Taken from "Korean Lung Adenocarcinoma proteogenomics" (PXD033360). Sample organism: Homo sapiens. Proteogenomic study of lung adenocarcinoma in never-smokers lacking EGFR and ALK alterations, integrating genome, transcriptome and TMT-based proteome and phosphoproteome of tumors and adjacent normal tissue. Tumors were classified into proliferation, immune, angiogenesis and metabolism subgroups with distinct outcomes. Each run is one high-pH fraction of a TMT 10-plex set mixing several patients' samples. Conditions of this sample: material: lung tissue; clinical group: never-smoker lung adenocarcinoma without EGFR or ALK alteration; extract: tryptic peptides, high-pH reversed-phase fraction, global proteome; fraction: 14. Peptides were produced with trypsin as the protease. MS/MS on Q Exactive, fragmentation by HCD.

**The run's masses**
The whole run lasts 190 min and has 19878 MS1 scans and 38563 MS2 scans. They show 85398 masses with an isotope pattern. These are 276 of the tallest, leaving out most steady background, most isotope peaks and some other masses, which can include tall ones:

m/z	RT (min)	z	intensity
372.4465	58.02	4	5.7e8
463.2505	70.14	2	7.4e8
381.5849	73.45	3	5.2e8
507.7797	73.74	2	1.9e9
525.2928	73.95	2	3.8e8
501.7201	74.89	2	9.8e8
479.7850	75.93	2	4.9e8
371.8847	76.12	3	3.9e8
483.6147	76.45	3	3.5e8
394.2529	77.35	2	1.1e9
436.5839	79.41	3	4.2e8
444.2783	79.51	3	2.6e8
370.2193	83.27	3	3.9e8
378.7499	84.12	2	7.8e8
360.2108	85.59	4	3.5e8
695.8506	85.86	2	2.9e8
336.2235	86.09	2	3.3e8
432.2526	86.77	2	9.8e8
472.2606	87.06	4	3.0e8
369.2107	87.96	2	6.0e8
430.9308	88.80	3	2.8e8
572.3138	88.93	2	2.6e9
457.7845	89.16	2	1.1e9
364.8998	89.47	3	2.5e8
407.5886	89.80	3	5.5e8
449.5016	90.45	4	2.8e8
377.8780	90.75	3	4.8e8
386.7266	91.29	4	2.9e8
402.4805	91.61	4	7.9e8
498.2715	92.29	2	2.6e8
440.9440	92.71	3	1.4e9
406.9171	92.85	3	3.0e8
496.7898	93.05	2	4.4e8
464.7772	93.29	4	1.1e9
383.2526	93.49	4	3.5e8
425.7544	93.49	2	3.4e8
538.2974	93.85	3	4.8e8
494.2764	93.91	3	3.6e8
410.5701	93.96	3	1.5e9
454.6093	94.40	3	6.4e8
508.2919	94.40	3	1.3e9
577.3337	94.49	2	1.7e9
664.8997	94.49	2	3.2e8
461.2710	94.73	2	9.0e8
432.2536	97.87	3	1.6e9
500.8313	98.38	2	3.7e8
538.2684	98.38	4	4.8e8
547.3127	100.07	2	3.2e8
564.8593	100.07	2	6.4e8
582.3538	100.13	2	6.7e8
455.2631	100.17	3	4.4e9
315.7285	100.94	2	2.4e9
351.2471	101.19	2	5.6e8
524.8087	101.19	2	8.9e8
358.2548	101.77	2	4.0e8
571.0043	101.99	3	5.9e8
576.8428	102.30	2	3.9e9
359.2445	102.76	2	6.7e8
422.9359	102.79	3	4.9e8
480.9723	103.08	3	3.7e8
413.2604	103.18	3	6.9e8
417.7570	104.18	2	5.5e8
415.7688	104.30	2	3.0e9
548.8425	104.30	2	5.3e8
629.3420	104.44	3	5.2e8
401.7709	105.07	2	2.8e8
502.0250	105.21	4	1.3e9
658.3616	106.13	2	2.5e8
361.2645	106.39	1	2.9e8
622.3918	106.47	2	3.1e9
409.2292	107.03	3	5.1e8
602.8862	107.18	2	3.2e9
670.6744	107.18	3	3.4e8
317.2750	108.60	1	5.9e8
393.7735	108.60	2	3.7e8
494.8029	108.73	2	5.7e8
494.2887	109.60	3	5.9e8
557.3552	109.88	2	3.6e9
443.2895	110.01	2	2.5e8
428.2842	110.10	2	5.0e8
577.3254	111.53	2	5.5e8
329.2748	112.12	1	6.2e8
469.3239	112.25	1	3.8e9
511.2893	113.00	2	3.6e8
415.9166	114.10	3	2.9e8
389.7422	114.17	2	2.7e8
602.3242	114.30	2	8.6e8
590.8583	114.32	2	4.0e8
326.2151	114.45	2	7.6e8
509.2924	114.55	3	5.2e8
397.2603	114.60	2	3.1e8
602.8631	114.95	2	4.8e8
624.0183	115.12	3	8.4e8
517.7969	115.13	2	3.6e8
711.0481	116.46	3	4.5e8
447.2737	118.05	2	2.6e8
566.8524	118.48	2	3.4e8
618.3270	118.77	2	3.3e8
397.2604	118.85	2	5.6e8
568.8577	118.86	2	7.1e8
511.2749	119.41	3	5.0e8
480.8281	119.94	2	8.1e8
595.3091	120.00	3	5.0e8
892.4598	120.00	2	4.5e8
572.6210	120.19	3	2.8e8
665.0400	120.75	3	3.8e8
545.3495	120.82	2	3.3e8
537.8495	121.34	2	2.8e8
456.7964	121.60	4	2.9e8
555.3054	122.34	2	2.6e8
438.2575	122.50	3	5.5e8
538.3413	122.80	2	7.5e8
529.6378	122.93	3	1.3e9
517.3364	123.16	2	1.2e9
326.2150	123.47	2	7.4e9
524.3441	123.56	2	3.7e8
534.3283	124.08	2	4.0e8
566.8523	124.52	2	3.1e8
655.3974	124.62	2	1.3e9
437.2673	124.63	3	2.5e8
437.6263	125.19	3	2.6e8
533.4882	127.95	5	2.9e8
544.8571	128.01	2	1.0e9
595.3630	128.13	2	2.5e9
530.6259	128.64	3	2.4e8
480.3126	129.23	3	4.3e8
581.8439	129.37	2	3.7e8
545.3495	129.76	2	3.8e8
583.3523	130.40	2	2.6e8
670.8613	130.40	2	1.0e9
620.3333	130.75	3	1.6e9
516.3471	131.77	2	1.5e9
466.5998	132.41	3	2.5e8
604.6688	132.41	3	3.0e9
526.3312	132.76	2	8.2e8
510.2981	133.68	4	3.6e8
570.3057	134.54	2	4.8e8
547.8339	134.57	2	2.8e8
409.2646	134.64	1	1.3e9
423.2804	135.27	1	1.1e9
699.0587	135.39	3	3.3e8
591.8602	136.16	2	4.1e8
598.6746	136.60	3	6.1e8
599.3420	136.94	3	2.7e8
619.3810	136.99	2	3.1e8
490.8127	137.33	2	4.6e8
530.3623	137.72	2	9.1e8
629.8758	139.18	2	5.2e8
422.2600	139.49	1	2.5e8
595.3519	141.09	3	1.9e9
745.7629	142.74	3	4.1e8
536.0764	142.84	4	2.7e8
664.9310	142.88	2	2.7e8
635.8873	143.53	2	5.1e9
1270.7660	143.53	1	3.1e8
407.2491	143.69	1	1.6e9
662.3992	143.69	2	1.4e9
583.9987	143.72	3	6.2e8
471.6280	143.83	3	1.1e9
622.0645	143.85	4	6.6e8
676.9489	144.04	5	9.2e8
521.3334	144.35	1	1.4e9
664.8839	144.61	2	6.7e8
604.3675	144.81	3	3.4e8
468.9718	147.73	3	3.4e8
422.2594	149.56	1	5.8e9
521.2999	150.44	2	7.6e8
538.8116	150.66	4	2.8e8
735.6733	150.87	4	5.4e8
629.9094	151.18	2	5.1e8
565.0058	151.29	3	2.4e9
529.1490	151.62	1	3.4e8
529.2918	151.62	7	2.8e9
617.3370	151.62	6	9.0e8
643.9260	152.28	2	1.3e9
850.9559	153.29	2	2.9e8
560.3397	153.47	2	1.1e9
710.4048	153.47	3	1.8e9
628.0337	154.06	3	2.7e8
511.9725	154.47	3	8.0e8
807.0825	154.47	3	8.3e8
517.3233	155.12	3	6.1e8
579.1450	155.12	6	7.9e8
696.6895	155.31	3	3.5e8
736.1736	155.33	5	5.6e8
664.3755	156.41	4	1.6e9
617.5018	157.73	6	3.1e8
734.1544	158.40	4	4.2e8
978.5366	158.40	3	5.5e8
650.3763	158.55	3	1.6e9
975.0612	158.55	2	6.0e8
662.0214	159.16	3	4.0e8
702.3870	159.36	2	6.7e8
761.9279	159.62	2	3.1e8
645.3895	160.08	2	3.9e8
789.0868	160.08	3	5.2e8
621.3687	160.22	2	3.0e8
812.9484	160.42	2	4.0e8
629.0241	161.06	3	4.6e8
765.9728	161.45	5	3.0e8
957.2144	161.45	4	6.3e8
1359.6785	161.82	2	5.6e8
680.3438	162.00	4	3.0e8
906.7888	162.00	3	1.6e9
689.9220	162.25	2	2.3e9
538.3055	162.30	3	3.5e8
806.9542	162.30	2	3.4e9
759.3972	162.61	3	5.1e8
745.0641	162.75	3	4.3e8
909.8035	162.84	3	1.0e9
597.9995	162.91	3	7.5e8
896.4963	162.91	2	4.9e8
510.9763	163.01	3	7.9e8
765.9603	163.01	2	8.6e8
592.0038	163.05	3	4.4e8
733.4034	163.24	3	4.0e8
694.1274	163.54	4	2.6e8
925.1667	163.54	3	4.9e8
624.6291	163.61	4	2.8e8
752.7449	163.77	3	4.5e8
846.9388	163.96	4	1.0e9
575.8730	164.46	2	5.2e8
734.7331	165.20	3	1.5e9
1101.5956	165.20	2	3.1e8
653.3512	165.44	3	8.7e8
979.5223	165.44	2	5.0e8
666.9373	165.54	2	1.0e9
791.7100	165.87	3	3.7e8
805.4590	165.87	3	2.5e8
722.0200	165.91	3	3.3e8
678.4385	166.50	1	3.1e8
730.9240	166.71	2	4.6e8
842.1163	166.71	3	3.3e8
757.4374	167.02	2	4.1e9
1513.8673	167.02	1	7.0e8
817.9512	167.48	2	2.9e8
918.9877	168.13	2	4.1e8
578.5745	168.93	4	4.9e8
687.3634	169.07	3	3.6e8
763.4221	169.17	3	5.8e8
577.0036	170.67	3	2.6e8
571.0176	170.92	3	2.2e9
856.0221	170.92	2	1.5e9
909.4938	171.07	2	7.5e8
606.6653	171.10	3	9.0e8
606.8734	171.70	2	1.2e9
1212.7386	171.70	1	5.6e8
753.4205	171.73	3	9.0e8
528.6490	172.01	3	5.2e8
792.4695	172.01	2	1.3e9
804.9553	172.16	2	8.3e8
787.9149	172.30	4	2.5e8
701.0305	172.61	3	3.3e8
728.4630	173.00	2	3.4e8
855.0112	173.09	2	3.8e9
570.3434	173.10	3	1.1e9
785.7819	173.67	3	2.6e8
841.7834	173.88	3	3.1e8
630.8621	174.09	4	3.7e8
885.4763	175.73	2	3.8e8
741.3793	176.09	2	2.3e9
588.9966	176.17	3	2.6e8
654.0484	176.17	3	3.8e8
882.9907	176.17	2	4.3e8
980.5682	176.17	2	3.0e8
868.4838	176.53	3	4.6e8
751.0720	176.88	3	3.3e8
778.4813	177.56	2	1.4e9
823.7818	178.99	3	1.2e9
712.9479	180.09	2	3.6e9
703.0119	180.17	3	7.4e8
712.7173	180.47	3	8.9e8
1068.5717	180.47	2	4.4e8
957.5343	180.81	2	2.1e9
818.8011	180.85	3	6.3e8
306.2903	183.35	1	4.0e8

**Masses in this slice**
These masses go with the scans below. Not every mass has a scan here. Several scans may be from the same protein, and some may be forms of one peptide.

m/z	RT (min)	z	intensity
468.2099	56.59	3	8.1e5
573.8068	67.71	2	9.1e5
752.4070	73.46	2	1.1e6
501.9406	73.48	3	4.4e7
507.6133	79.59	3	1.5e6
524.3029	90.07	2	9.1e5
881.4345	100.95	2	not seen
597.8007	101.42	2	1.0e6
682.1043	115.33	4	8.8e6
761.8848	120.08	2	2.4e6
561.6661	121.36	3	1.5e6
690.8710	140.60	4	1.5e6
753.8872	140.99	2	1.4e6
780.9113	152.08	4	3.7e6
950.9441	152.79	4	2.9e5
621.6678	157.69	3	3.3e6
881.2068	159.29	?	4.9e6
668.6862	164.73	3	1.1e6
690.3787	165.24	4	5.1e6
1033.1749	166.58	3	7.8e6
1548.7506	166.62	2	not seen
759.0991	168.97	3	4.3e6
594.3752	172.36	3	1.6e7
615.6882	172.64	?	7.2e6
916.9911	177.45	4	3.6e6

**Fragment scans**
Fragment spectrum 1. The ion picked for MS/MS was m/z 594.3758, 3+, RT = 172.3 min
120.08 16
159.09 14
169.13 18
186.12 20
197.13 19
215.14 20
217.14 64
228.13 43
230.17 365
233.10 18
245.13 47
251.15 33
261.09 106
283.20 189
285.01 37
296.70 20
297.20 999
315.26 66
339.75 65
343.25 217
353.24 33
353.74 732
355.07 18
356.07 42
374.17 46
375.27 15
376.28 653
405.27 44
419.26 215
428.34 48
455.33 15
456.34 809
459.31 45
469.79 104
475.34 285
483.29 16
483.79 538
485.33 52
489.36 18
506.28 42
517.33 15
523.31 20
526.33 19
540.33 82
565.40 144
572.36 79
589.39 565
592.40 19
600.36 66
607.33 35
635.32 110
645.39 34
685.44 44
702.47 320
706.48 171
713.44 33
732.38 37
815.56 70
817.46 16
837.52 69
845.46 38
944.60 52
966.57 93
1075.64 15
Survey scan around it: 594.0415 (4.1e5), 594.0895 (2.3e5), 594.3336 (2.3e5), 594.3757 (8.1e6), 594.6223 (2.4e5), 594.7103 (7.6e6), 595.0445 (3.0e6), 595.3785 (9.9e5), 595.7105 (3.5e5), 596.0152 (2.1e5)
Call: (tmt)-LLHLMEILNVK(tmt) (99%)
Assigned peaks:
* 217.14 = internal LM-CO
* 228.13 = internal LN
* 230.17 = intact tag
* 233.10 = internal ME-CO
* 245.13 = internal LM
* 251.15 = internal LH
* 261.09 = internal ME
* 297.20 = b3++
* 315.26 = a1
* 343.25 = b1
* 353.74 = b4++
* 374.17 = internal LME
* 376.28 = y1
* 419.26 = b5++
* 428.34 = a2
* 456.34 = b2
* 475.34 = y2
* 483.79 = b6++
* 540.33 = b7++
* 565.40 = a3
* 572.36 = y3-NH3
* 589.39 = y3
* 685.44 = y4-NH3
* 702.47 = y4
* 706.48 = b4
* 815.56 = y5
* 837.52 = b5
* 944.60 = y6
* 966.57 = b6
* 1075.64 = y7

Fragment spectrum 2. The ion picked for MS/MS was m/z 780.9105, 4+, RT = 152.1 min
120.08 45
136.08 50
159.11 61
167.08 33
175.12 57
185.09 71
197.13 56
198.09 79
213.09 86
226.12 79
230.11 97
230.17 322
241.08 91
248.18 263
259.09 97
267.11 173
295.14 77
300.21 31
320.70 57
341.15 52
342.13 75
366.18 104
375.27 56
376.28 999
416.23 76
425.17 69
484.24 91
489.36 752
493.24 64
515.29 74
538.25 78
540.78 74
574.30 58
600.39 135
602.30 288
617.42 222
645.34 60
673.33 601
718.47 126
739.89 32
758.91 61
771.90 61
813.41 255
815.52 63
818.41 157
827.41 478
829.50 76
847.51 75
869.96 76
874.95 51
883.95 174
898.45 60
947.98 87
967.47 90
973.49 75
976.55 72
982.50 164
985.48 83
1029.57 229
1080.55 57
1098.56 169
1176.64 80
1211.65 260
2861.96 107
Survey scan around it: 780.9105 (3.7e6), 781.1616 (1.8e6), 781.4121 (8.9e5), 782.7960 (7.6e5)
Call: (tmt)-GEGEAPQSLLTM(ox)EEIQSVEETQIK(tmt) (90%)
Assigned peaks:
* 226.12 = internal PQ
* 230.11 = internal TQ
* 230.17 = intact tag
* 241.08 = internal EE-H2O
* 259.09 = internal EE
* 376.28 = y1
* 416.23 = b2
* 489.36 = y2
* 574.30 = a4
* 600.39 = y3-NH3
* 602.30 = b4
* 617.42 = y3
* 645.34 = a5
* 673.33 = b5
* 718.47 = y4
* 829.50 = y5-H2O
* 847.51 = y5
* 898.45 = b7
* 967.47 = b8-H2O
* 976.55 = y6
* 985.48 = b8
* 1080.55 = b9-H2O
* 1098.56 = b9
* 1211.65 = b10

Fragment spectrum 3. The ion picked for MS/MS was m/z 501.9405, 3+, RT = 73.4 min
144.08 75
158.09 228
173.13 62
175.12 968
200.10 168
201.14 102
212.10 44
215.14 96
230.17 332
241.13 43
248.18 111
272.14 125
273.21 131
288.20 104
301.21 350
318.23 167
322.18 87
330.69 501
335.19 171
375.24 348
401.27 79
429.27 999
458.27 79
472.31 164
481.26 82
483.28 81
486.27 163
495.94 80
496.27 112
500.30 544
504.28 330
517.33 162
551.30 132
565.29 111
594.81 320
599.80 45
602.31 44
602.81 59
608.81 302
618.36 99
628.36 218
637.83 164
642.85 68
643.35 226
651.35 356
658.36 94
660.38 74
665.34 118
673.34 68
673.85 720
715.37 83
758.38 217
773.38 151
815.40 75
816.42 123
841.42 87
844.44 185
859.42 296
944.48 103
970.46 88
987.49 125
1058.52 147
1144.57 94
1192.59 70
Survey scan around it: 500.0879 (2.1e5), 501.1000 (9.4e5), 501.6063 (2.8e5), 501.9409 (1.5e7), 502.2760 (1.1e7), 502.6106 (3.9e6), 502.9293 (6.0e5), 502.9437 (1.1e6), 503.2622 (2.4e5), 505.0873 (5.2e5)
Call: (tmt)-AQAQTDRESLR (99%)
Assigned peaks:
* 158.09 = y1-NH3
* 175.12 = y1
* 200.10 = internal QA
* 230.17 = intact tag
* 273.21 = a1
* 288.20 = y2
* 301.21 = b1
* 322.18 = y5-NH3++
* 330.69 = y5++
* 375.24 = y3
* 401.27 = a2
* 429.27 = b2
* 472.31 = a3
* 483.28 = b3-NH3
* 486.27 = y4-H2O
* 495.94 = precursor-H2O+++
* 496.27 = precursor-NH3+++
* 500.30 = b3
* 504.28 = y4
* 565.29 = b8++
* 599.80 = b9-H2O++
* 602.31 = y10++
* 602.81 = y10++ M+1
* 608.81 = b9++
* 628.36 = b4
* 643.35 = y5-NH3
* 660.38 = y5
* 758.38 = y6-NH3
* 844.44 = b6
* 859.42 = y7-NH3
* 987.49 = y8-NH3
* 1058.52 = y9-NH3

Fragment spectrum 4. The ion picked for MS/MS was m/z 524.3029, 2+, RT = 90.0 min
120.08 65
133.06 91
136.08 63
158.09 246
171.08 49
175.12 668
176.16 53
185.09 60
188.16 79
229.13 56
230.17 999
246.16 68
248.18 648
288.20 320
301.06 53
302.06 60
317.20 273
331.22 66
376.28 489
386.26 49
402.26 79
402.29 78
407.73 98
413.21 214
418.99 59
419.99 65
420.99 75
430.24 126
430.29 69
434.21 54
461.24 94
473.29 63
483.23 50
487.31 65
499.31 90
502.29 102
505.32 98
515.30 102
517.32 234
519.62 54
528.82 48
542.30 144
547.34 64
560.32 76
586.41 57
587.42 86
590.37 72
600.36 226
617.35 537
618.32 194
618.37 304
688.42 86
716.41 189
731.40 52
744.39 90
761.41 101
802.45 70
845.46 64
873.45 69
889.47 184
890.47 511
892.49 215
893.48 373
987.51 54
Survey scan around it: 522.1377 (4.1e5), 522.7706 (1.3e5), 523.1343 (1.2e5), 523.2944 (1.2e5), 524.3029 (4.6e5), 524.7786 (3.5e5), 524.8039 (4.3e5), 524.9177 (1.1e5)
Call: (tmt)-SISTPSAR (85%)
Assigned peaks:
* 158.09 = y1-NH3
* 175.12 = y1
* 229.13 = y2-NH3
* 230.17 = intact tag
* 246.16 = y2
* 317.20 = b1
* 402.29 = a2
* 413.21 = y4-NH3
* 430.24 = y4
* 430.29 = b2
* 499.31 = b3-H2O
* 515.30 = precursor-H2O++
* 517.32 = b3
* 590.37 = a4
* 600.36 = b4-H2O
* 618.32 = y6
* 618.37 = b4
* 731.40 = y7
* 802.45 = b6

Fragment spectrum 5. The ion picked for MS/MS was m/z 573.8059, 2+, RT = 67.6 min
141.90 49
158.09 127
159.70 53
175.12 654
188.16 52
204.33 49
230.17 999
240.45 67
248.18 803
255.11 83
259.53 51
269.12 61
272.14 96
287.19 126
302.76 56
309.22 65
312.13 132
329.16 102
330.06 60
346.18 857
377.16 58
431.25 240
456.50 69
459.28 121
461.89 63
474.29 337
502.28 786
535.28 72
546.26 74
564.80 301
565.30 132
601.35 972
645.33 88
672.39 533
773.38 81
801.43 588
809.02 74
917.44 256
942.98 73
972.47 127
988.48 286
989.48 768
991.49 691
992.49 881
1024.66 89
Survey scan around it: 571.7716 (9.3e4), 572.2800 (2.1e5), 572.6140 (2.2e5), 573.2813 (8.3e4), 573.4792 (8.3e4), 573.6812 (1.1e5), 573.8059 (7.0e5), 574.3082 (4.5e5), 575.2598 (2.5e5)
Call: (tmt)-GSGAVAEGNR (99%)
Assigned peaks:
* 158.09 = y1-NH3
* 175.12 = y1
* 230.17 = intact tag
* 272.14 = y2-NH3
* 287.19 = b1
* 329.16 = y3-NH3
* 346.18 = y3
* 431.25 = b3
* 474.29 = a4
* 502.28 = b4
* 546.26 = y5
* 564.80 = precursor-H2O++
* 565.30 = precursor-NH3++
* 601.35 = b5
* 645.33 = y6
* 672.39 = b6
* 773.38 = y8
* 801.43 = b7

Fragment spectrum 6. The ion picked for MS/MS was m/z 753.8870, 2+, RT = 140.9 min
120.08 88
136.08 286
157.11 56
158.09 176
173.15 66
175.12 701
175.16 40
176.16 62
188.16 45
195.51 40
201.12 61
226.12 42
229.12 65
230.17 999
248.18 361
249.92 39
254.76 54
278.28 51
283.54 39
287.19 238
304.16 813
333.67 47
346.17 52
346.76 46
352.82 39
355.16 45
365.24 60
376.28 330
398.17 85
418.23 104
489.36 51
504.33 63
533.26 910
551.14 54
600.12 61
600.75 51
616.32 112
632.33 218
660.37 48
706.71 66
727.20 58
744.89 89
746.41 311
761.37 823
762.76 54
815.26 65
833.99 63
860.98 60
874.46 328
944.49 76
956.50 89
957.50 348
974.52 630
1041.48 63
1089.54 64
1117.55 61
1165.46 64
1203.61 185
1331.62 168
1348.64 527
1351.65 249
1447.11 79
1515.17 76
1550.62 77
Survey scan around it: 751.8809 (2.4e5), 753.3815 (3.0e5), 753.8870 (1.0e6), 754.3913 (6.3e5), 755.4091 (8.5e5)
Call: (tmt)-GMDVELTVEER (99%)
Assigned peaks:
* 157.11 = y1-H2O
* 158.09 = y1-NH3
* 175.12 = y1
* 201.12 = internal TV
* 229.12 = internal VE
* 230.17 = intact tag
* 287.19 = b1
* 304.16 = y2
* 418.23 = b2
* 533.26 = b3
* 632.33 = b4
* 744.89 = precursor-H2O++
* 746.41 = y6
* 761.37 = b5
* 874.46 = b6
* 956.50 = y8-H2O
* 957.50 = b7-H2O
* 974.52 = y8
* 1089.54 = y9
* 1203.61 = b9

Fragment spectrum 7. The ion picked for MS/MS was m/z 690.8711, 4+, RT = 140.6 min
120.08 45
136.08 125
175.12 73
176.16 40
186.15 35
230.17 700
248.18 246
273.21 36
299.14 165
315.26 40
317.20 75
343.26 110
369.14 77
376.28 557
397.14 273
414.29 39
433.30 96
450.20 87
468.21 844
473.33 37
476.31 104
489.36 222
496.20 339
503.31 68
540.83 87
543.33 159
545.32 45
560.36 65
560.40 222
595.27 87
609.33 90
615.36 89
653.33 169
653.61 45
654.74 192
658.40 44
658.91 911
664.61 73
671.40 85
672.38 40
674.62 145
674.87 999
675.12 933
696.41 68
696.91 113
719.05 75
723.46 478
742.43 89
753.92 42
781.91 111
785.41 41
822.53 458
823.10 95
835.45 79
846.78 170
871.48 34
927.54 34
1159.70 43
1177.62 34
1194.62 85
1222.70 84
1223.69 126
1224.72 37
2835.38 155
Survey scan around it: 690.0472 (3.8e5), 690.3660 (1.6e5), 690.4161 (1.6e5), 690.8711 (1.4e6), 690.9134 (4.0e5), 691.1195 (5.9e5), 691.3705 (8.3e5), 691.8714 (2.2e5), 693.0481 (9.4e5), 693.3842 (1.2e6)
Call: (tmt)-LAEQAERYDEM(ox)VESMK(tmt)K(tmt) (90%)
Assigned peaks:
* 136.08 = imm Y
* 230.17 = intact tag
* 315.26 = a1
* 343.26 = b1
* 376.28 = y1
* 414.29 = b2
* 476.31 = y4++
* 540.83 = y5++
* 543.33 = b3
* 653.33 = b9++
* 671.40 = b4
* 674.87 = precursor-CH4SO++++
* 675.12 = precursor-CH4SO++++ M+1
* 742.43 = b5
* 871.48 = b6

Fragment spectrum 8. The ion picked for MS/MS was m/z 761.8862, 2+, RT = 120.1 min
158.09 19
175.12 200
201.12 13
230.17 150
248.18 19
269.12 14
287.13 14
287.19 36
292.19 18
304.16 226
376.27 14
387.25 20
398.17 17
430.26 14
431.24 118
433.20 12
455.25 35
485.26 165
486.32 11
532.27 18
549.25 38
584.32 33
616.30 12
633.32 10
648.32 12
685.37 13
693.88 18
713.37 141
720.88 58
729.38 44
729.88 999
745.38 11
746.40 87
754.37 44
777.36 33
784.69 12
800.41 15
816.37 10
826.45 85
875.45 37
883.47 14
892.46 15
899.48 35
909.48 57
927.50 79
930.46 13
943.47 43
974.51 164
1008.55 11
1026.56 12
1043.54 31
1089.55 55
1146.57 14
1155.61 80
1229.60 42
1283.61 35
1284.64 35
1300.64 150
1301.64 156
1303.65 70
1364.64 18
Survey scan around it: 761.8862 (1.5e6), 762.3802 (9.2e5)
Compared with scan 6, the neutral mass is about 16.00 Da heavier. The peaks in common include scan 6's b1, y1, y2, y6, y8 and y9. Moved by the same mass: scan 6's b3 to 549.25, b4 to 648.32, b5 to 777.36.
Call: (tmt)-GM(ox)DVELTVEER (99%)
Assigned peaks:
* 158.09 = y1-NH3
* 175.12 = y1
* 230.17 = intact tag
* 287.13 = y2-NH3
* 287.19 = b1
* 304.16 = y2
* 433.20 = y3
* 485.26 = b3-CH4SO
* 532.27 = y4
* 549.25 = b3
* 584.32 = b4-CH4SO
* 616.30 = y5-NH3
* 633.32 = y5
* 648.32 = b4
* 713.37 = b5-CH4SO
* 729.38 = y6-NH3
* 729.88 = precursor-CH4SO++
* 746.40 = y6
* 777.36 = b5
* 826.45 = b6-CH4SO
* 875.45 = y7
* 927.50 = b7-CH4SO
* 974.51 = y8
* 1026.56 = b8-CH4SO
* 1089.55 = y9
* 1155.61 = b9-CH4SO
* 1284.64 = b10-CH4SO

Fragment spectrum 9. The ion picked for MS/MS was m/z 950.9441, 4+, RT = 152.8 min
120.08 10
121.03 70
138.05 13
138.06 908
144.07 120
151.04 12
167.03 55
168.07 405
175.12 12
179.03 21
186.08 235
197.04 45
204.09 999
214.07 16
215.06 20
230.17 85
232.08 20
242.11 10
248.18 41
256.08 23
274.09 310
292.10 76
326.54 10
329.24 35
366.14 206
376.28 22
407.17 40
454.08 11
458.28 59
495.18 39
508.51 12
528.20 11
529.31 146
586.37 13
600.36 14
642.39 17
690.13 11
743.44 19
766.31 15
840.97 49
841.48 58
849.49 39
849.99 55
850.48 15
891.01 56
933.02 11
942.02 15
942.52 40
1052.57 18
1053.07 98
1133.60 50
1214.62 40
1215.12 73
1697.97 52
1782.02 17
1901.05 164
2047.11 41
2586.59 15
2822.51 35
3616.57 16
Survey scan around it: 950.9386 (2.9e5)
Call: (tmt)-VEAAQN(HexNAc5Hex4Fuc1NeuAc1)LTLPGSLR picked at isotope +2 (90%)
Assigned peaks:
* 138.06 = oxonium HexNAc fragment
* 144.07 = oxonium HexNAc fragment
* 168.07 = oxonium HexNAc-2H2O
* 175.12 = y1
* 186.08 = oxonium HexNAc-H2O
* 204.09 = oxonium HexNAc
* 230.17 = intact tag
* 242.11 = internal PGS
* 274.09 = oxonium NeuAc-H2O
* 292.10 = oxonium NeuAc
* 329.24 = b1
* 366.14 = oxonium HexHexNAc
* 458.28 = b2
* 528.20 = oxonium Hex2HexNAc
* 600.36 = b4
* 642.39 = y6
* 743.44 = y7
* 849.49 = Y0++
* 849.99 = Y0++ M+1
* 1052.57 = Y2++
* 1053.07 = Y2++ M+1
* 1133.60 = Y3++
* 1214.62 = Y4++
* 1215.12 = Y4++ M+1
* 1697.97 = Y0
* 1901.05 = Y1
* 2047.11 = Y1+Fuc

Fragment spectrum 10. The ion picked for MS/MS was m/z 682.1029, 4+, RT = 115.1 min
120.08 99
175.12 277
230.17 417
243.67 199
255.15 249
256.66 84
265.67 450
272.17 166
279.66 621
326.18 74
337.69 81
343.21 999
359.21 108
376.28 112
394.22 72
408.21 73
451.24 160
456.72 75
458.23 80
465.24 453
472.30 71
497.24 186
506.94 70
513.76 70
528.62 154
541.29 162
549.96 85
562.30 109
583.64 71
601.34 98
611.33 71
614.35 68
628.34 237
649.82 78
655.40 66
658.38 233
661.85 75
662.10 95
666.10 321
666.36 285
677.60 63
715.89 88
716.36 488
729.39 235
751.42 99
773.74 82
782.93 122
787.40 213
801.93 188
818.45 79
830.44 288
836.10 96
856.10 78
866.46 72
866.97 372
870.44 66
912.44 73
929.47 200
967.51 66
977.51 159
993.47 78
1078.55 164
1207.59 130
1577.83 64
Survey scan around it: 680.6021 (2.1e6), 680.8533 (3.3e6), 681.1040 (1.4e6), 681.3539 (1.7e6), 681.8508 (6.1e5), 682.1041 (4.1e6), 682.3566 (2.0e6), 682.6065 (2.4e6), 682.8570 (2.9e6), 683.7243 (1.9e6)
Call: (tmt)-RGDM(ox)SSNPAK(tmt)ETFTTGLDAPR (99%)
Assigned peaks:
* 120.08 = imm F
* 175.12 = y1
* 230.17 = intact tag
* 255.15 = y2-NH3
* 272.17 = y2
* 279.66 = b3++
* 326.18 = y3-NH3
* 343.21 = y3
* 458.23 = y4
* 497.24 = b7++
* 506.94 = b10+++
* 541.29 = b3-NH3
* 549.96 = b11+++
* 583.64 = b12+++
* 628.34 = y6
* 655.40 = internal PAK(tmt)E
* 666.10 = precursor-CH4SO++++
* 666.36 = precursor-CH4SO++++ M+1
* 677.60 = precursor-H2O++++
* 729.39 = y7
* 782.93 = y12++
* 818.45 = y13++
* 830.44 = y8
* 866.97 = y14++
* 929.47 = b7-CH4SO
* 967.51 = y16++
* 977.51 = y9
* 993.47 = b7
* 1078.55 = y10
* 1207.59 = y11

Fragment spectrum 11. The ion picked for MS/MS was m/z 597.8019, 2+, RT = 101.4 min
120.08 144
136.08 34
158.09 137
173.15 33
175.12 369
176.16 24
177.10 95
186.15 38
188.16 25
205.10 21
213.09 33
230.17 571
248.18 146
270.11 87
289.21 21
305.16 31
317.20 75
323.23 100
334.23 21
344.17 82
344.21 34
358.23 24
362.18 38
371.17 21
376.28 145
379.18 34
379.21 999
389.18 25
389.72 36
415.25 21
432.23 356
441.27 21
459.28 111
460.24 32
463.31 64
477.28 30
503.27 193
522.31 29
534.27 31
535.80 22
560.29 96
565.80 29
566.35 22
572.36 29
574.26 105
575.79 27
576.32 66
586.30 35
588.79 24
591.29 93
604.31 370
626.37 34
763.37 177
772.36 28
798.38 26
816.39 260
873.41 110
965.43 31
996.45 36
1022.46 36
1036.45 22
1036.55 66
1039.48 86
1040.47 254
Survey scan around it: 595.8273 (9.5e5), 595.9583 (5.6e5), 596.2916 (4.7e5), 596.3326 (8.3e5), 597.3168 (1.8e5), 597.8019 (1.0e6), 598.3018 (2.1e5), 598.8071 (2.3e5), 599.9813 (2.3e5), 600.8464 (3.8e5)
Call: (tmt)-SDATPDGFR (99%)
Assigned peaks:
* 120.08 = imm F
* 158.09 = y1-NH3
* 175.12 = y1
* 177.10 = internal GF-CO
* 205.10 = internal GF
* 213.09 = internal PD
* 230.17 = intact tag
* 270.11 = internal PDG
* 289.21 = a1
* 305.16 = y2-NH3
* 317.20 = b1
* 362.18 = y3-NH3
* 379.21 = y3
* 432.23 = b2
* 503.27 = b3
* 574.26 = y5-NH3
* 576.32 = a4
* 586.30 = b4-H2O
* 588.79 = precursor-H2O++
* 591.29 = y5
* 604.31 = b4
* 763.37 = y7
* 798.38 = b6-H2O
* 816.39 = b6
* 873.41 = b7

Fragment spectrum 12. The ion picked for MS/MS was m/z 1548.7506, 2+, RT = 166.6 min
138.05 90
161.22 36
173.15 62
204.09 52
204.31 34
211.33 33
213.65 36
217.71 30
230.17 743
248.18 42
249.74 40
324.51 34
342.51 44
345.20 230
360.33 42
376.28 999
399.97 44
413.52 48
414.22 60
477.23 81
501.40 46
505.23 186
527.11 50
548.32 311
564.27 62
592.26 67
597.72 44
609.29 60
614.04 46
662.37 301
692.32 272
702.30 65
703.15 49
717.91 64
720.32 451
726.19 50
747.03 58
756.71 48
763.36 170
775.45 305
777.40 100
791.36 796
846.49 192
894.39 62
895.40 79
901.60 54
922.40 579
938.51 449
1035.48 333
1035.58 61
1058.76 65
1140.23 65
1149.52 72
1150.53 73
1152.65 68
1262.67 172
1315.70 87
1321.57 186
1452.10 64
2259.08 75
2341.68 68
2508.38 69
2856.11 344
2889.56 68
Call: (tmt)-DC(cam)SQAMLNGDTTSGLYTIYLNGDK(tmt) picked at isotope +1 (99%)
Assigned peaks:
* 230.17 = intact tag
* 345.20 = b1
* 376.28 = y1
* 477.23 = a2
* 505.23 = b2
* 548.32 = y3
* 564.27 = a3
* 592.26 = b3
* 662.37 = y4
* 692.32 = a4
* 702.30 = b4-H2O
* 720.32 = b4
* 763.36 = a5
* 775.45 = y5
* 791.36 = b5
* 922.40 = b6
* 938.51 = y6
* 1035.48 = b7
* 1149.52 = b8
* 1150.53 = b8 M+1
* 1152.65 = y8
* 1315.70 = y9
* 1321.57 = b10

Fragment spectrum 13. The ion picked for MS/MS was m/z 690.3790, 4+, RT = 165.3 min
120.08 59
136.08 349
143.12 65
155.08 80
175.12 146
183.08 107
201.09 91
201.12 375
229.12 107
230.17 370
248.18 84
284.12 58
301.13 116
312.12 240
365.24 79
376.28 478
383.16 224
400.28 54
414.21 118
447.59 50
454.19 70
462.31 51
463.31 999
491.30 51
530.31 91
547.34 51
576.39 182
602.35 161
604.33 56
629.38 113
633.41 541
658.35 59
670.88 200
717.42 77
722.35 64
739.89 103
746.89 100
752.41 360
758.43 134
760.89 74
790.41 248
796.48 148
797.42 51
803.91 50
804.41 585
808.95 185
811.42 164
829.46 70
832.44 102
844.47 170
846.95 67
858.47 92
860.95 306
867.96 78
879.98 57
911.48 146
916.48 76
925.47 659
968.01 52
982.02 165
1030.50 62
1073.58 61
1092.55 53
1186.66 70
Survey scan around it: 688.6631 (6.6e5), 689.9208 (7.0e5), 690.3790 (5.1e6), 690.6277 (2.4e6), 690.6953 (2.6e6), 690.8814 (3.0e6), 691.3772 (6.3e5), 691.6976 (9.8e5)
Call: (tmt)-DITGLREATEYEIELYGISK(tmt) (99%)
Assigned peaks:
* 136.08 = imm Y
* 183.08 = internal EA-H2O
* 201.09 = internal EA
* 201.12 = internal IS
* 230.17 = intact tag
* 376.28 = y1
* 463.31 = y2
* 576.39 = y3
* 604.33 = y19++++
* 633.41 = y4
* 658.35 = b10++
* 739.89 = b11++
* 796.48 = y5
* 804.41 = b12++
* 860.95 = b13++
* 925.47 = b14++
* 982.02 = b15++
* 1186.66 = b9

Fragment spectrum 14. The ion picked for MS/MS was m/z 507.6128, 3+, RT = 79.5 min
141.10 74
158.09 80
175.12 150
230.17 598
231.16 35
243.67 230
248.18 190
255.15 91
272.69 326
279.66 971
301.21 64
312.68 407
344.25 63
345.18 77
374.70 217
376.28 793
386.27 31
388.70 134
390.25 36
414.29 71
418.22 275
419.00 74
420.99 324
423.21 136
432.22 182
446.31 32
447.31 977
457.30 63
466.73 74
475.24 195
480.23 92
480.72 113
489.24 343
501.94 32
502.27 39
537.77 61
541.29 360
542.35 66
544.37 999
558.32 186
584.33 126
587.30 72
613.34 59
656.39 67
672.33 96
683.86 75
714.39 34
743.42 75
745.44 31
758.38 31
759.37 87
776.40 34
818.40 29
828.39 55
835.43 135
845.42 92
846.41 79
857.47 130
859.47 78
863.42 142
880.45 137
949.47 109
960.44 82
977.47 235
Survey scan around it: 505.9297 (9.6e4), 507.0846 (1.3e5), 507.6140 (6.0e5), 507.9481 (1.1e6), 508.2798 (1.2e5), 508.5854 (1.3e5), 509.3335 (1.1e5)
Call: (tmt)-RGDMSSNPAK(tmt) (99%)
Assigned peaks:
* 230.17 = intact tag
* 272.69 = y3++
* 279.66 = b3++
* 345.18 = b4++
* 376.28 = y1
* 386.27 = b1
* 388.70 = b5++
* 423.21 = b6-H2O++
* 432.22 = b6++
* 447.31 = y2
* 480.23 = b7-H2O++
* 480.72 = b7-NH3++
* 489.24 = b7++
* 501.94 = precursor-NH3+++
* 502.27 = precursor-NH3+++ M+1
* 537.77 = b8++
* 541.29 = b3-NH3
* 544.37 = y3
* 558.32 = b3
* 672.33 = b4-NH3
* 745.44 = y5
* 758.38 = b5-H2O
* 759.37 = b5-NH3
* 776.40 = b5
* 835.43 = a6
* 845.42 = b6-H2O
* 846.41 = b6-NH3
* 863.42 = b6
* 949.47 = a7
* 960.44 = b7-NH3
* 977.47 = b7
Apparently also in the isolation window: (tmt)-ALQNSPR/2 at m/z 507.80, with y1 175.12, b2 414.29, b3 542.35, b4 656.39, y6 714.39, b5 743.42

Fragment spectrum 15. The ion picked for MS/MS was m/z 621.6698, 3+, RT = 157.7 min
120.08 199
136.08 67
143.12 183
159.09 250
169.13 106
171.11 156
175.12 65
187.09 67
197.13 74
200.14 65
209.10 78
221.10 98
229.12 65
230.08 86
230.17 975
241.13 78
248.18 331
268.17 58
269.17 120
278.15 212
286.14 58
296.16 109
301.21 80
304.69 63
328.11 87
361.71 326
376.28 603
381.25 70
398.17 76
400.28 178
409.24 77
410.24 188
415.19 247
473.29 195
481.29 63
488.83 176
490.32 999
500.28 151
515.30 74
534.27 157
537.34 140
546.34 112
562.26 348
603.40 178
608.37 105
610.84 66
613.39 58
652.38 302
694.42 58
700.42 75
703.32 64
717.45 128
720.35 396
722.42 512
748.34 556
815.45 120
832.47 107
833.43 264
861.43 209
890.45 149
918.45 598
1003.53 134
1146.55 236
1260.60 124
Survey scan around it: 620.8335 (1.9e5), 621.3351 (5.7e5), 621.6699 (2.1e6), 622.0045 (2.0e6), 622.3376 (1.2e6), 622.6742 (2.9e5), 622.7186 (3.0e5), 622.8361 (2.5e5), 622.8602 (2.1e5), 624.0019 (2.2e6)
Call: REEFWLGLDNLNK(tmt) (99%)
Assigned peaks:
* 120.08 = imm F
* 143.12 = internal LG-CO
* 159.09 = imm W
* 171.11 = internal LG
* 229.12 = internal LD
* 230.08 = internal DN
* 230.17 = intact tag
* 286.14 = internal GLD
* 376.28 = y1
* 398.17 = b3-NH3
* 415.19 = b3
* 473.29 = y2-NH3
* 490.32 = y2
* 534.27 = a4
* 562.26 = b4
* 603.40 = y3
* 700.42 = y4-NH3
* 717.45 = y4
* 720.35 = a5
* 748.34 = b5
* 815.45 = y5-NH3
* 832.47 = y5
* 833.43 = a6
* 861.43 = b6
* 890.45 = a7
* 918.45 = b7
* 1146.55 = b9
* 1260.60 = b10

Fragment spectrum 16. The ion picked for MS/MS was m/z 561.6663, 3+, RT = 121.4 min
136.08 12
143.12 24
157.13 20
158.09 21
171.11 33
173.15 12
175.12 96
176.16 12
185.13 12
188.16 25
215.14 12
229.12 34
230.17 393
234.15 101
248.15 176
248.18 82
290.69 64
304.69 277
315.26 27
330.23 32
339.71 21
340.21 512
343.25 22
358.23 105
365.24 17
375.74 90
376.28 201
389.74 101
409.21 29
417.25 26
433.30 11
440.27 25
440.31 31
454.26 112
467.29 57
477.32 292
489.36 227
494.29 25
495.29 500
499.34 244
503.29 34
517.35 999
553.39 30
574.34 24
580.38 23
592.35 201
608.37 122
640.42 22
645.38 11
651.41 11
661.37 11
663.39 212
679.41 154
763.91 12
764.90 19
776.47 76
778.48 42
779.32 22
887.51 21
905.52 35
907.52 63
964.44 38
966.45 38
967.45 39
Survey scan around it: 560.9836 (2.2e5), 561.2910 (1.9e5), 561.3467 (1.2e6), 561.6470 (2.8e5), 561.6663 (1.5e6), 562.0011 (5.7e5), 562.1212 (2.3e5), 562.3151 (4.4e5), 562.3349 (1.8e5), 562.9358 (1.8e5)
Call: (tmt)-QHLAVELADTK(tmt) (99%)
Assigned peaks:
* 143.12 = internal AV-CO
* 157.13 = internal LA-CO
* 171.11 = internal AV
* 185.13 = internal LA
* 229.12 = internal VE
* 230.17 = intact tag
* 248.15 = b2++
* 304.69 = b3++
* 330.23 = a1
* 340.21 = b4++
* 358.23 = b1
* 376.28 = y1
* 389.74 = b5++
* 454.26 = b6++
* 467.29 = a2
* 477.32 = y2
* 494.29 = y7-NH3++
* 495.29 = b2
* 574.34 = y3-H2O
* 580.38 = a3
* 592.35 = y3
* 608.37 = b3
* 645.38 = y4-H2O
* 651.41 = a4
* 663.39 = y4
* 679.41 = b4
* 776.47 = y5
* 778.48 = b5
* 887.51 = y6-H2O
* 905.52 = y6
* 907.52 = b6

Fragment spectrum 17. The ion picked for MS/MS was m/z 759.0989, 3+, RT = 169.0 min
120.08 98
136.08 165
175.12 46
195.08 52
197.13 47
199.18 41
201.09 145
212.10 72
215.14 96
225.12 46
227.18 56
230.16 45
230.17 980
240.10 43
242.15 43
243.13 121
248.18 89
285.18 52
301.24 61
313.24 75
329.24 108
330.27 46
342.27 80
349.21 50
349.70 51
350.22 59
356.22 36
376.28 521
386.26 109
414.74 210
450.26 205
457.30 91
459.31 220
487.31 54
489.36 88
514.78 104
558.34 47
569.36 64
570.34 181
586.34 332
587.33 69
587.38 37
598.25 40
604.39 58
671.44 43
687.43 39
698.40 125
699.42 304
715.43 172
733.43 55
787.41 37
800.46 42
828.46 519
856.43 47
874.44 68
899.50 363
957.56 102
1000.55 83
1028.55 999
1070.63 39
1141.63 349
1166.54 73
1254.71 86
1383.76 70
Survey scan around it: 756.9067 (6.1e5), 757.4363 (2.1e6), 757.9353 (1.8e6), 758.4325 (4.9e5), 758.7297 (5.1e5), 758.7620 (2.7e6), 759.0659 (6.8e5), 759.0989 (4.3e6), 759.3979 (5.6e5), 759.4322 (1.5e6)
Call: (tmt)-VQELEAELLELQQM(ox)K(tmt) (90%)
Assigned peaks:
* 199.18 = internal LL-CO
* 201.09 = internal EA
* 215.14 = internal EL-CO
* 225.12 = internal EL-H2O
* 227.18 = internal LL
* 230.17 = intact tag
* 242.15 = internal LQ
* 243.13 = internal EL
* 301.24 = a1
* 329.24 = b1
* 356.22 = internal ELL
* 376.28 = y1
* 457.30 = b2
* 459.31 = y2-CH4SO
* 558.34 = a3
* 586.34 = b3
* 699.42 = b4
* 715.43 = y4-CH4SO
* 828.46 = b5
* 899.50 = b6
* 957.56 = y6-CH4SO
* 1000.55 = a7
* 1028.55 = b7
* 1141.63 = b8
* 1254.71 = b9
* 1383.76 = b10

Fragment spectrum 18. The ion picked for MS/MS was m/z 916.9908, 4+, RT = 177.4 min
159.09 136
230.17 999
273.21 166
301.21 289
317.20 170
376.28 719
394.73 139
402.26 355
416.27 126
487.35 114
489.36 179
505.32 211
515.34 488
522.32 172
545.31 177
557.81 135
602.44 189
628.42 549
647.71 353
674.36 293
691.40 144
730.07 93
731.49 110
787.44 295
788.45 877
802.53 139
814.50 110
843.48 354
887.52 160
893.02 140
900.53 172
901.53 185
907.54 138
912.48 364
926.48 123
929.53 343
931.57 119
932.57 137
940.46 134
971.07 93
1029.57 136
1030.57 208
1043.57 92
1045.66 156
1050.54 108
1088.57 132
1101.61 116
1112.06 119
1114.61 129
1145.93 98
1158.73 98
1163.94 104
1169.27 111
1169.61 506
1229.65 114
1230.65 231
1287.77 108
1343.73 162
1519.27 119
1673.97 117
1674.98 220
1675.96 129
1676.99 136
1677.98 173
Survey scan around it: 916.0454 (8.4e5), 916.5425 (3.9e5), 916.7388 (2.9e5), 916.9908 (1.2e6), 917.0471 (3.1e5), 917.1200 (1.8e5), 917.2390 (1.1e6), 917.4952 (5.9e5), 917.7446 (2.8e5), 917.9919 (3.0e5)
Call: (tmt)-ATILWDNAFSEMDRVPFVVAERVPWEK(tmt) picked at isotope +1 (99%)
Assigned peaks:
* 159.09 = imm W
* 230.17 = intact tag
* 273.21 = a1
* 301.21 = b1
* 376.28 = y1
* 394.73 = y4++
* 402.26 = b2
* 487.35 = a3
* 505.32 = y2
* 515.34 = b3
* 522.32 = y6++
* 628.42 = b4
* 647.71 = y14+++
* 691.40 = y3
* 788.45 = y4
* 814.50 = b5
* 843.48 = y12++
* 887.52 = y5
* 893.02 = y13++
* 901.53 = a6
* 912.48 = y21+++
* 926.48 = b22+++
* 929.53 = b6
* 940.46 = b14++
* 971.07 = y14++
* 1043.57 = b7
* 1050.54 = y24+++
* 1112.06 = b17++
* 1114.61 = b8

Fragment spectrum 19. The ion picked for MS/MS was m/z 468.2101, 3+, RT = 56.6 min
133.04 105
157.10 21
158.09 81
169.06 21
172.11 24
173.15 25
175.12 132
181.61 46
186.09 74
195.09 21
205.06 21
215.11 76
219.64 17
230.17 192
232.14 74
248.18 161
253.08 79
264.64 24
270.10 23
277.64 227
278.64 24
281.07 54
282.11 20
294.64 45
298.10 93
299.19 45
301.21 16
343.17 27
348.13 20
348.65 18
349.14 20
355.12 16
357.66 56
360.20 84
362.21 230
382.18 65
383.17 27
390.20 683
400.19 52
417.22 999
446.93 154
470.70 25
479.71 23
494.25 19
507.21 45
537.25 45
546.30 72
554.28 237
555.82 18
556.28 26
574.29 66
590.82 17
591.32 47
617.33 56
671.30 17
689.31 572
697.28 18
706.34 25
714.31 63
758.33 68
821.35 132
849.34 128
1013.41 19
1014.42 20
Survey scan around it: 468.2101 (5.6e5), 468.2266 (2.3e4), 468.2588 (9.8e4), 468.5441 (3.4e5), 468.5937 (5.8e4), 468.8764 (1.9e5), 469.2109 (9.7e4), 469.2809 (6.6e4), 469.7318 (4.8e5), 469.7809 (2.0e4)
Call: (tmt)-C(cam)PSDC(cam)HGQGR (99%)
Assigned peaks:
* 133.04 = imm C(cam)
* 158.09 = y1-NH3
* 175.12 = y1
* 186.09 = internal GQ
* 195.09 = internal HG
* 215.11 = y2-NH3
* 230.17 = intact tag
* 232.14 = y2
* 270.10 = internal C(cam)H-CO
* 277.64 = y5++
* 298.10 = internal C(cam)H
* 343.17 = y3-NH3
* 349.14 = y6-NH3++
* 355.12 = internal C(cam)HG
* 357.66 = y6++
* 360.20 = y3
* 362.21 = a1
* 390.20 = b1
* 400.19 = y4-NH3
* 417.22 = y4
* 507.21 = y9++
* 537.25 = y5-NH3
* 546.30 = a3
* 554.28 = y5
* 556.28 = b3-H2O
* 574.29 = b3
* 671.30 = b4-H2O
* 689.31 = b4
* 697.28 = y6-NH3
* 714.31 = y6
* 821.35 = a5
* 849.34 = b5
* 1013.41 = y9
* 1014.42 = y9 M+1

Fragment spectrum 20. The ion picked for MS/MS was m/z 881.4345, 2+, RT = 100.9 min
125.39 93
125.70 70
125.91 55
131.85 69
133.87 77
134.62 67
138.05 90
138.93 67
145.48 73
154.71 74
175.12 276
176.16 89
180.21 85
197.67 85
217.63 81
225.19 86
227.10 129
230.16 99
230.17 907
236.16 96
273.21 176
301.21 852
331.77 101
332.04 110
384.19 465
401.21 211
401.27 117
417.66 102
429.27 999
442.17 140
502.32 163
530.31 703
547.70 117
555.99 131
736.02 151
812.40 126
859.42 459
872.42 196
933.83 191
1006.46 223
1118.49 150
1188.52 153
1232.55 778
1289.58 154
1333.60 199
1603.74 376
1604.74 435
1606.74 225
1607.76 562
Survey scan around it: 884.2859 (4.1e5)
Call: (tmt)-AQTPESC(cam)GSLTPER (90%)
Assigned peaks:
* 175.12 = y1
* 227.10 = internal PE
* 230.17 = intact tag
* 273.21 = a1
* 301.21 = b1
* 384.19 = y3-NH3
* 401.21 = y3
* 401.27 = a2
* 429.27 = b2
* 502.32 = a3
* 530.31 = b3
* 872.42 = precursor-H2O++
* 1006.46 = y9
* 1232.55 = y11
* 1333.60 = y12

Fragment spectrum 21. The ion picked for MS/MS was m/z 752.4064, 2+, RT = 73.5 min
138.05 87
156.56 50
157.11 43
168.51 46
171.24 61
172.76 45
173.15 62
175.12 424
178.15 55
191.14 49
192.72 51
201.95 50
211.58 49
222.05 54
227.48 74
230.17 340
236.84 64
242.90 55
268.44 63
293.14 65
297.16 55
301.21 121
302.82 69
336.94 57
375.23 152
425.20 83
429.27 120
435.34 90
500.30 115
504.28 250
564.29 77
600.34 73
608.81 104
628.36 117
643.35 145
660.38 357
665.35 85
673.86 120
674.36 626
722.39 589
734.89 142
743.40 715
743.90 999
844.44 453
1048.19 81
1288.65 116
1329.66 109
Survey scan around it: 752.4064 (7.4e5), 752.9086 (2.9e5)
Same neutral mass as scan 3, in a different charge state and at about the same time. Shared peaks include scan 3's b3, b4, b6, b9++, y1, y3, y4 and y5.
Call: (tmt)-AQAQTDRESLR (99%)
Assigned peaks:
* 157.11 = y1-H2O
* 175.12 = y1
* 230.17 = intact tag
* 301.21 = b1
* 375.23 = y3
* 429.27 = b2
* 500.30 = b3
* 504.28 = y4
* 608.81 = b9++
* 628.36 = b4
* 643.35 = y5-NH3
* 660.38 = y5
* 665.35 = b10++
* 743.40 = precursor-H2O++
* 743.90 = precursor-NH3++
* 844.44 = b6

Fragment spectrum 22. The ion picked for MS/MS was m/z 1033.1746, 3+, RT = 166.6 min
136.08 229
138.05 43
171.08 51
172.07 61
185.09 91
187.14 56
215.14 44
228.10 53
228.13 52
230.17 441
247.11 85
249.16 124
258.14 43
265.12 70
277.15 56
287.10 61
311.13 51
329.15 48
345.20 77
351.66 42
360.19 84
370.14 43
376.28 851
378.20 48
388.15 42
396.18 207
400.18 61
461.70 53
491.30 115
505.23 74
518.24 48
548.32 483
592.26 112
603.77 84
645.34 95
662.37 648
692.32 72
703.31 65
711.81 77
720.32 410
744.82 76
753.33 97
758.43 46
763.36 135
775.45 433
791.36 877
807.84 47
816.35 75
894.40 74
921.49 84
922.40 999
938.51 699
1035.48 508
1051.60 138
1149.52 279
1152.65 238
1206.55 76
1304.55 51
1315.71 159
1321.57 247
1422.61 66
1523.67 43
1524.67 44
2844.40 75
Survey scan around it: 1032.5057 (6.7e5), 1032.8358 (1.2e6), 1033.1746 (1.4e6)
Call: (tmt)-DC(cam)SQAMLNGDTTSGLYTIYLNGDK(tmt) picked at isotope +2 (99%)
Assigned peaks:
* 136.08 = imm Y
* 172.07 = internal NG
* 187.14 = internal TI-CO
* 215.14 = internal TI
* 228.13 = internal LN
* 230.17 = intact tag
* 247.11 = internal YT-H2O
* 249.16 = internal LY-CO
* 258.14 = internal SGL
* 265.12 = internal YT
* 277.15 = internal LY
* 287.10 = internal NGD
* 345.20 = b1
* 360.19 = internal LYT-H2O
* 376.28 = y1
* 378.20 = internal LYT
* 388.15 = internal NGDT
* 400.18 = internal LNGD
* 491.30 = y2
* 505.23 = b2
* 548.32 = y3
* 592.26 = b3
* 645.34 = y4-NH3
* 662.37 = y4
* 692.32 = a4
* 720.32 = b4
* 758.43 = y5-NH3
* 763.36 = a5
* 775.45 = y5
* 791.36 = b5
* 894.40 = a6
* 921.49 = y6-NH3
* 922.40 = b6
* 938.51 = y6
* 1035.48 = b7
* 1051.60 = y7
* 1149.52 = b8
* 1152.65 = y8
* 1206.55 = b9
* 1304.55 = b10-NH3
* 1315.71 = y9
* 1321.57 = b10
* 1422.61 = b11
* 1523.67 = b12
* 1524.67 = b12 M+1

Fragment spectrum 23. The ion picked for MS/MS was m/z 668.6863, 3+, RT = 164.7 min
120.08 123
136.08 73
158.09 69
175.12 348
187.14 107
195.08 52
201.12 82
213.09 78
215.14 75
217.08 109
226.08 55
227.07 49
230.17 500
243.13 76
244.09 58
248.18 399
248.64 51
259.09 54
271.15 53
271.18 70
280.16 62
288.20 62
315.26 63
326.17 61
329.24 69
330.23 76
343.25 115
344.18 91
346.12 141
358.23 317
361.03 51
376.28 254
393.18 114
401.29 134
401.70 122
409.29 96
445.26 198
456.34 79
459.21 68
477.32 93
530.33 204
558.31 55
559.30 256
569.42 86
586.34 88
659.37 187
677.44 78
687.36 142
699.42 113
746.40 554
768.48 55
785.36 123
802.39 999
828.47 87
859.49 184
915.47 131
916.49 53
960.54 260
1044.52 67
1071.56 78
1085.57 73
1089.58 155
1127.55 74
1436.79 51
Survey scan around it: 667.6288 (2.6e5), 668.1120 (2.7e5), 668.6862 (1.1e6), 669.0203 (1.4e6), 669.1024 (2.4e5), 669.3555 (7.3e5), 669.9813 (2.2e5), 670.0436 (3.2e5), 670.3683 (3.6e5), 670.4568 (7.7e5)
Call: (tmt)-QSNQDLETLSEELIR (99%)
Assigned peaks:
* 158.09 = y1-NH3
* 175.12 = y1
* 187.14 = internal TL-CO
* 201.12 = internal LS
* 215.14 = internal TL
* 217.08 = internal SE
* 230.17 = intact tag
* 243.13 = internal LE
* 244.09 = internal QD
* 259.09 = internal EE
* 271.18 = y2-NH3
* 288.20 = y2
* 326.17 = internal LET-H2O
* 330.23 = a1
* 344.18 = internal LET
* 346.12 = internal SEE
* 358.23 = b1
* 401.29 = y3
* 445.26 = b2
* 459.21 = internal DLET
* 530.33 = y4
* 559.30 = b3
* 659.37 = y5
* 687.36 = b4
* 746.40 = y6
* 785.36 = b5-NH3
* 802.39 = b5
* 859.49 = y7
* 915.47 = b6
* 960.54 = y8
* 1044.52 = b7
* 1071.56 = y9-H2O
* 1089.58 = y9
* 1127.55 = b8-H2O

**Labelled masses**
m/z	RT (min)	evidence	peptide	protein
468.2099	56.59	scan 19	(tmt)-C(cam)PSDC(cam)HGQGR	TNC
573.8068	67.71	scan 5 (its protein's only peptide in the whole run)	(tmt)-GSGAVAEGNR	SMG8 (rests on one peptide)
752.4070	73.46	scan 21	(tmt)-AQAQTDRESLR	HLA-B
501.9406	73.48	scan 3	(tmt)-AQAQTDRESLR	HLA-B
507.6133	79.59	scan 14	(tmt)-RGDMSSNPAK(tmt)	TNC
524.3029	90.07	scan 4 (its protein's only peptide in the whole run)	(tmt)-SISTPSAR	DENND4A (rests on one peptide)
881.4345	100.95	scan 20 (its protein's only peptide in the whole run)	(tmt)-AQTPESC(cam)GSLTPER	FILIP1L (rests on one peptide)
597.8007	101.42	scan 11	(tmt)-SDATPDGFR	TNC
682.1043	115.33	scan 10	(tmt)-RGDM(ox)SSNPAK(tmt)ETFTTGLDAPR	TNC
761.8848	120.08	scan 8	(tmt)-GM(ox)DVELTVEER	YWHAE
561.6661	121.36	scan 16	(tmt)-QHLAVELADTK(tmt)	CCDC88C
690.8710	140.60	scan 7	(tmt)-LAEQAERYDEM(ox)VESMK(tmt)K(tmt)	YWHAE
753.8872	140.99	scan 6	(tmt)-GMDVELTVEER	YWHAE
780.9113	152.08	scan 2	(tmt)-GEGEAPQSLLTM(ox)EEIQSVEETQIK(tmt)	GRK2
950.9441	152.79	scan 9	(tmt)-VEAAQN(HexNAc5Hex4Fuc1NeuAc1)LTLPGSLR picked at isotope +2	TNC
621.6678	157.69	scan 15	REEFWLGLDNLNK(tmt)	TNC
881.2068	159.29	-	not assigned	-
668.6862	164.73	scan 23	(tmt)-QSNQDLETLSEELIR	CCDC88C
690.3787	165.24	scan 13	(tmt)-DITGLREATEYEIELYGISK(tmt)	TNC
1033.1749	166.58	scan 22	(tmt)-DC(cam)SQAMLNGDTTSGLYTIYLNGDK(tmt) picked at isotope +2	TNC
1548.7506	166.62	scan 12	(tmt)-DC(cam)SQAMLNGDTTSGLYTIYLNGDK(tmt) picked at isotope +1	TNC
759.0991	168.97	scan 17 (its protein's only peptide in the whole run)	(tmt)-VQELEAELLELQQM(ox)K(tmt)	CDR2L (rests on one peptide)
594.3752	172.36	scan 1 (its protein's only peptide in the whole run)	(tmt)-LLHLMEILNVK(tmt)	IMPACT (rests on one peptide)
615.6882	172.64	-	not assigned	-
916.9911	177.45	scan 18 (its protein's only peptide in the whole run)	(tmt)-ATILWDNAFSEMDRVPFVVAERVPWEK(tmt) picked at isotope +1	STAT6 (rests on one peptide)

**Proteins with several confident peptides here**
- Scans 6, 7 and 8: 2 peptides of 14-3-3 protein epsilon (YWHAE, P62258). These scans cover residues 13-29 and 32-42 of its 255 residues.
- Scans 9, 10, 11, 12, 13, 14, 15, 19 and 22: 8 peptides of Tenascin (TNC, P24821). These scans cover residues 563-572, 877-897, 1387-1400, 1629-1637, 1676-1695, 1983-2006 and 2051-2063 of its 2201 residues.
- Scans 16 and 23: 2 peptides of Protein Daple (CCDC88C, Q9P219). These scans cover residues 250-260 and 522-536 of its 2028 residues.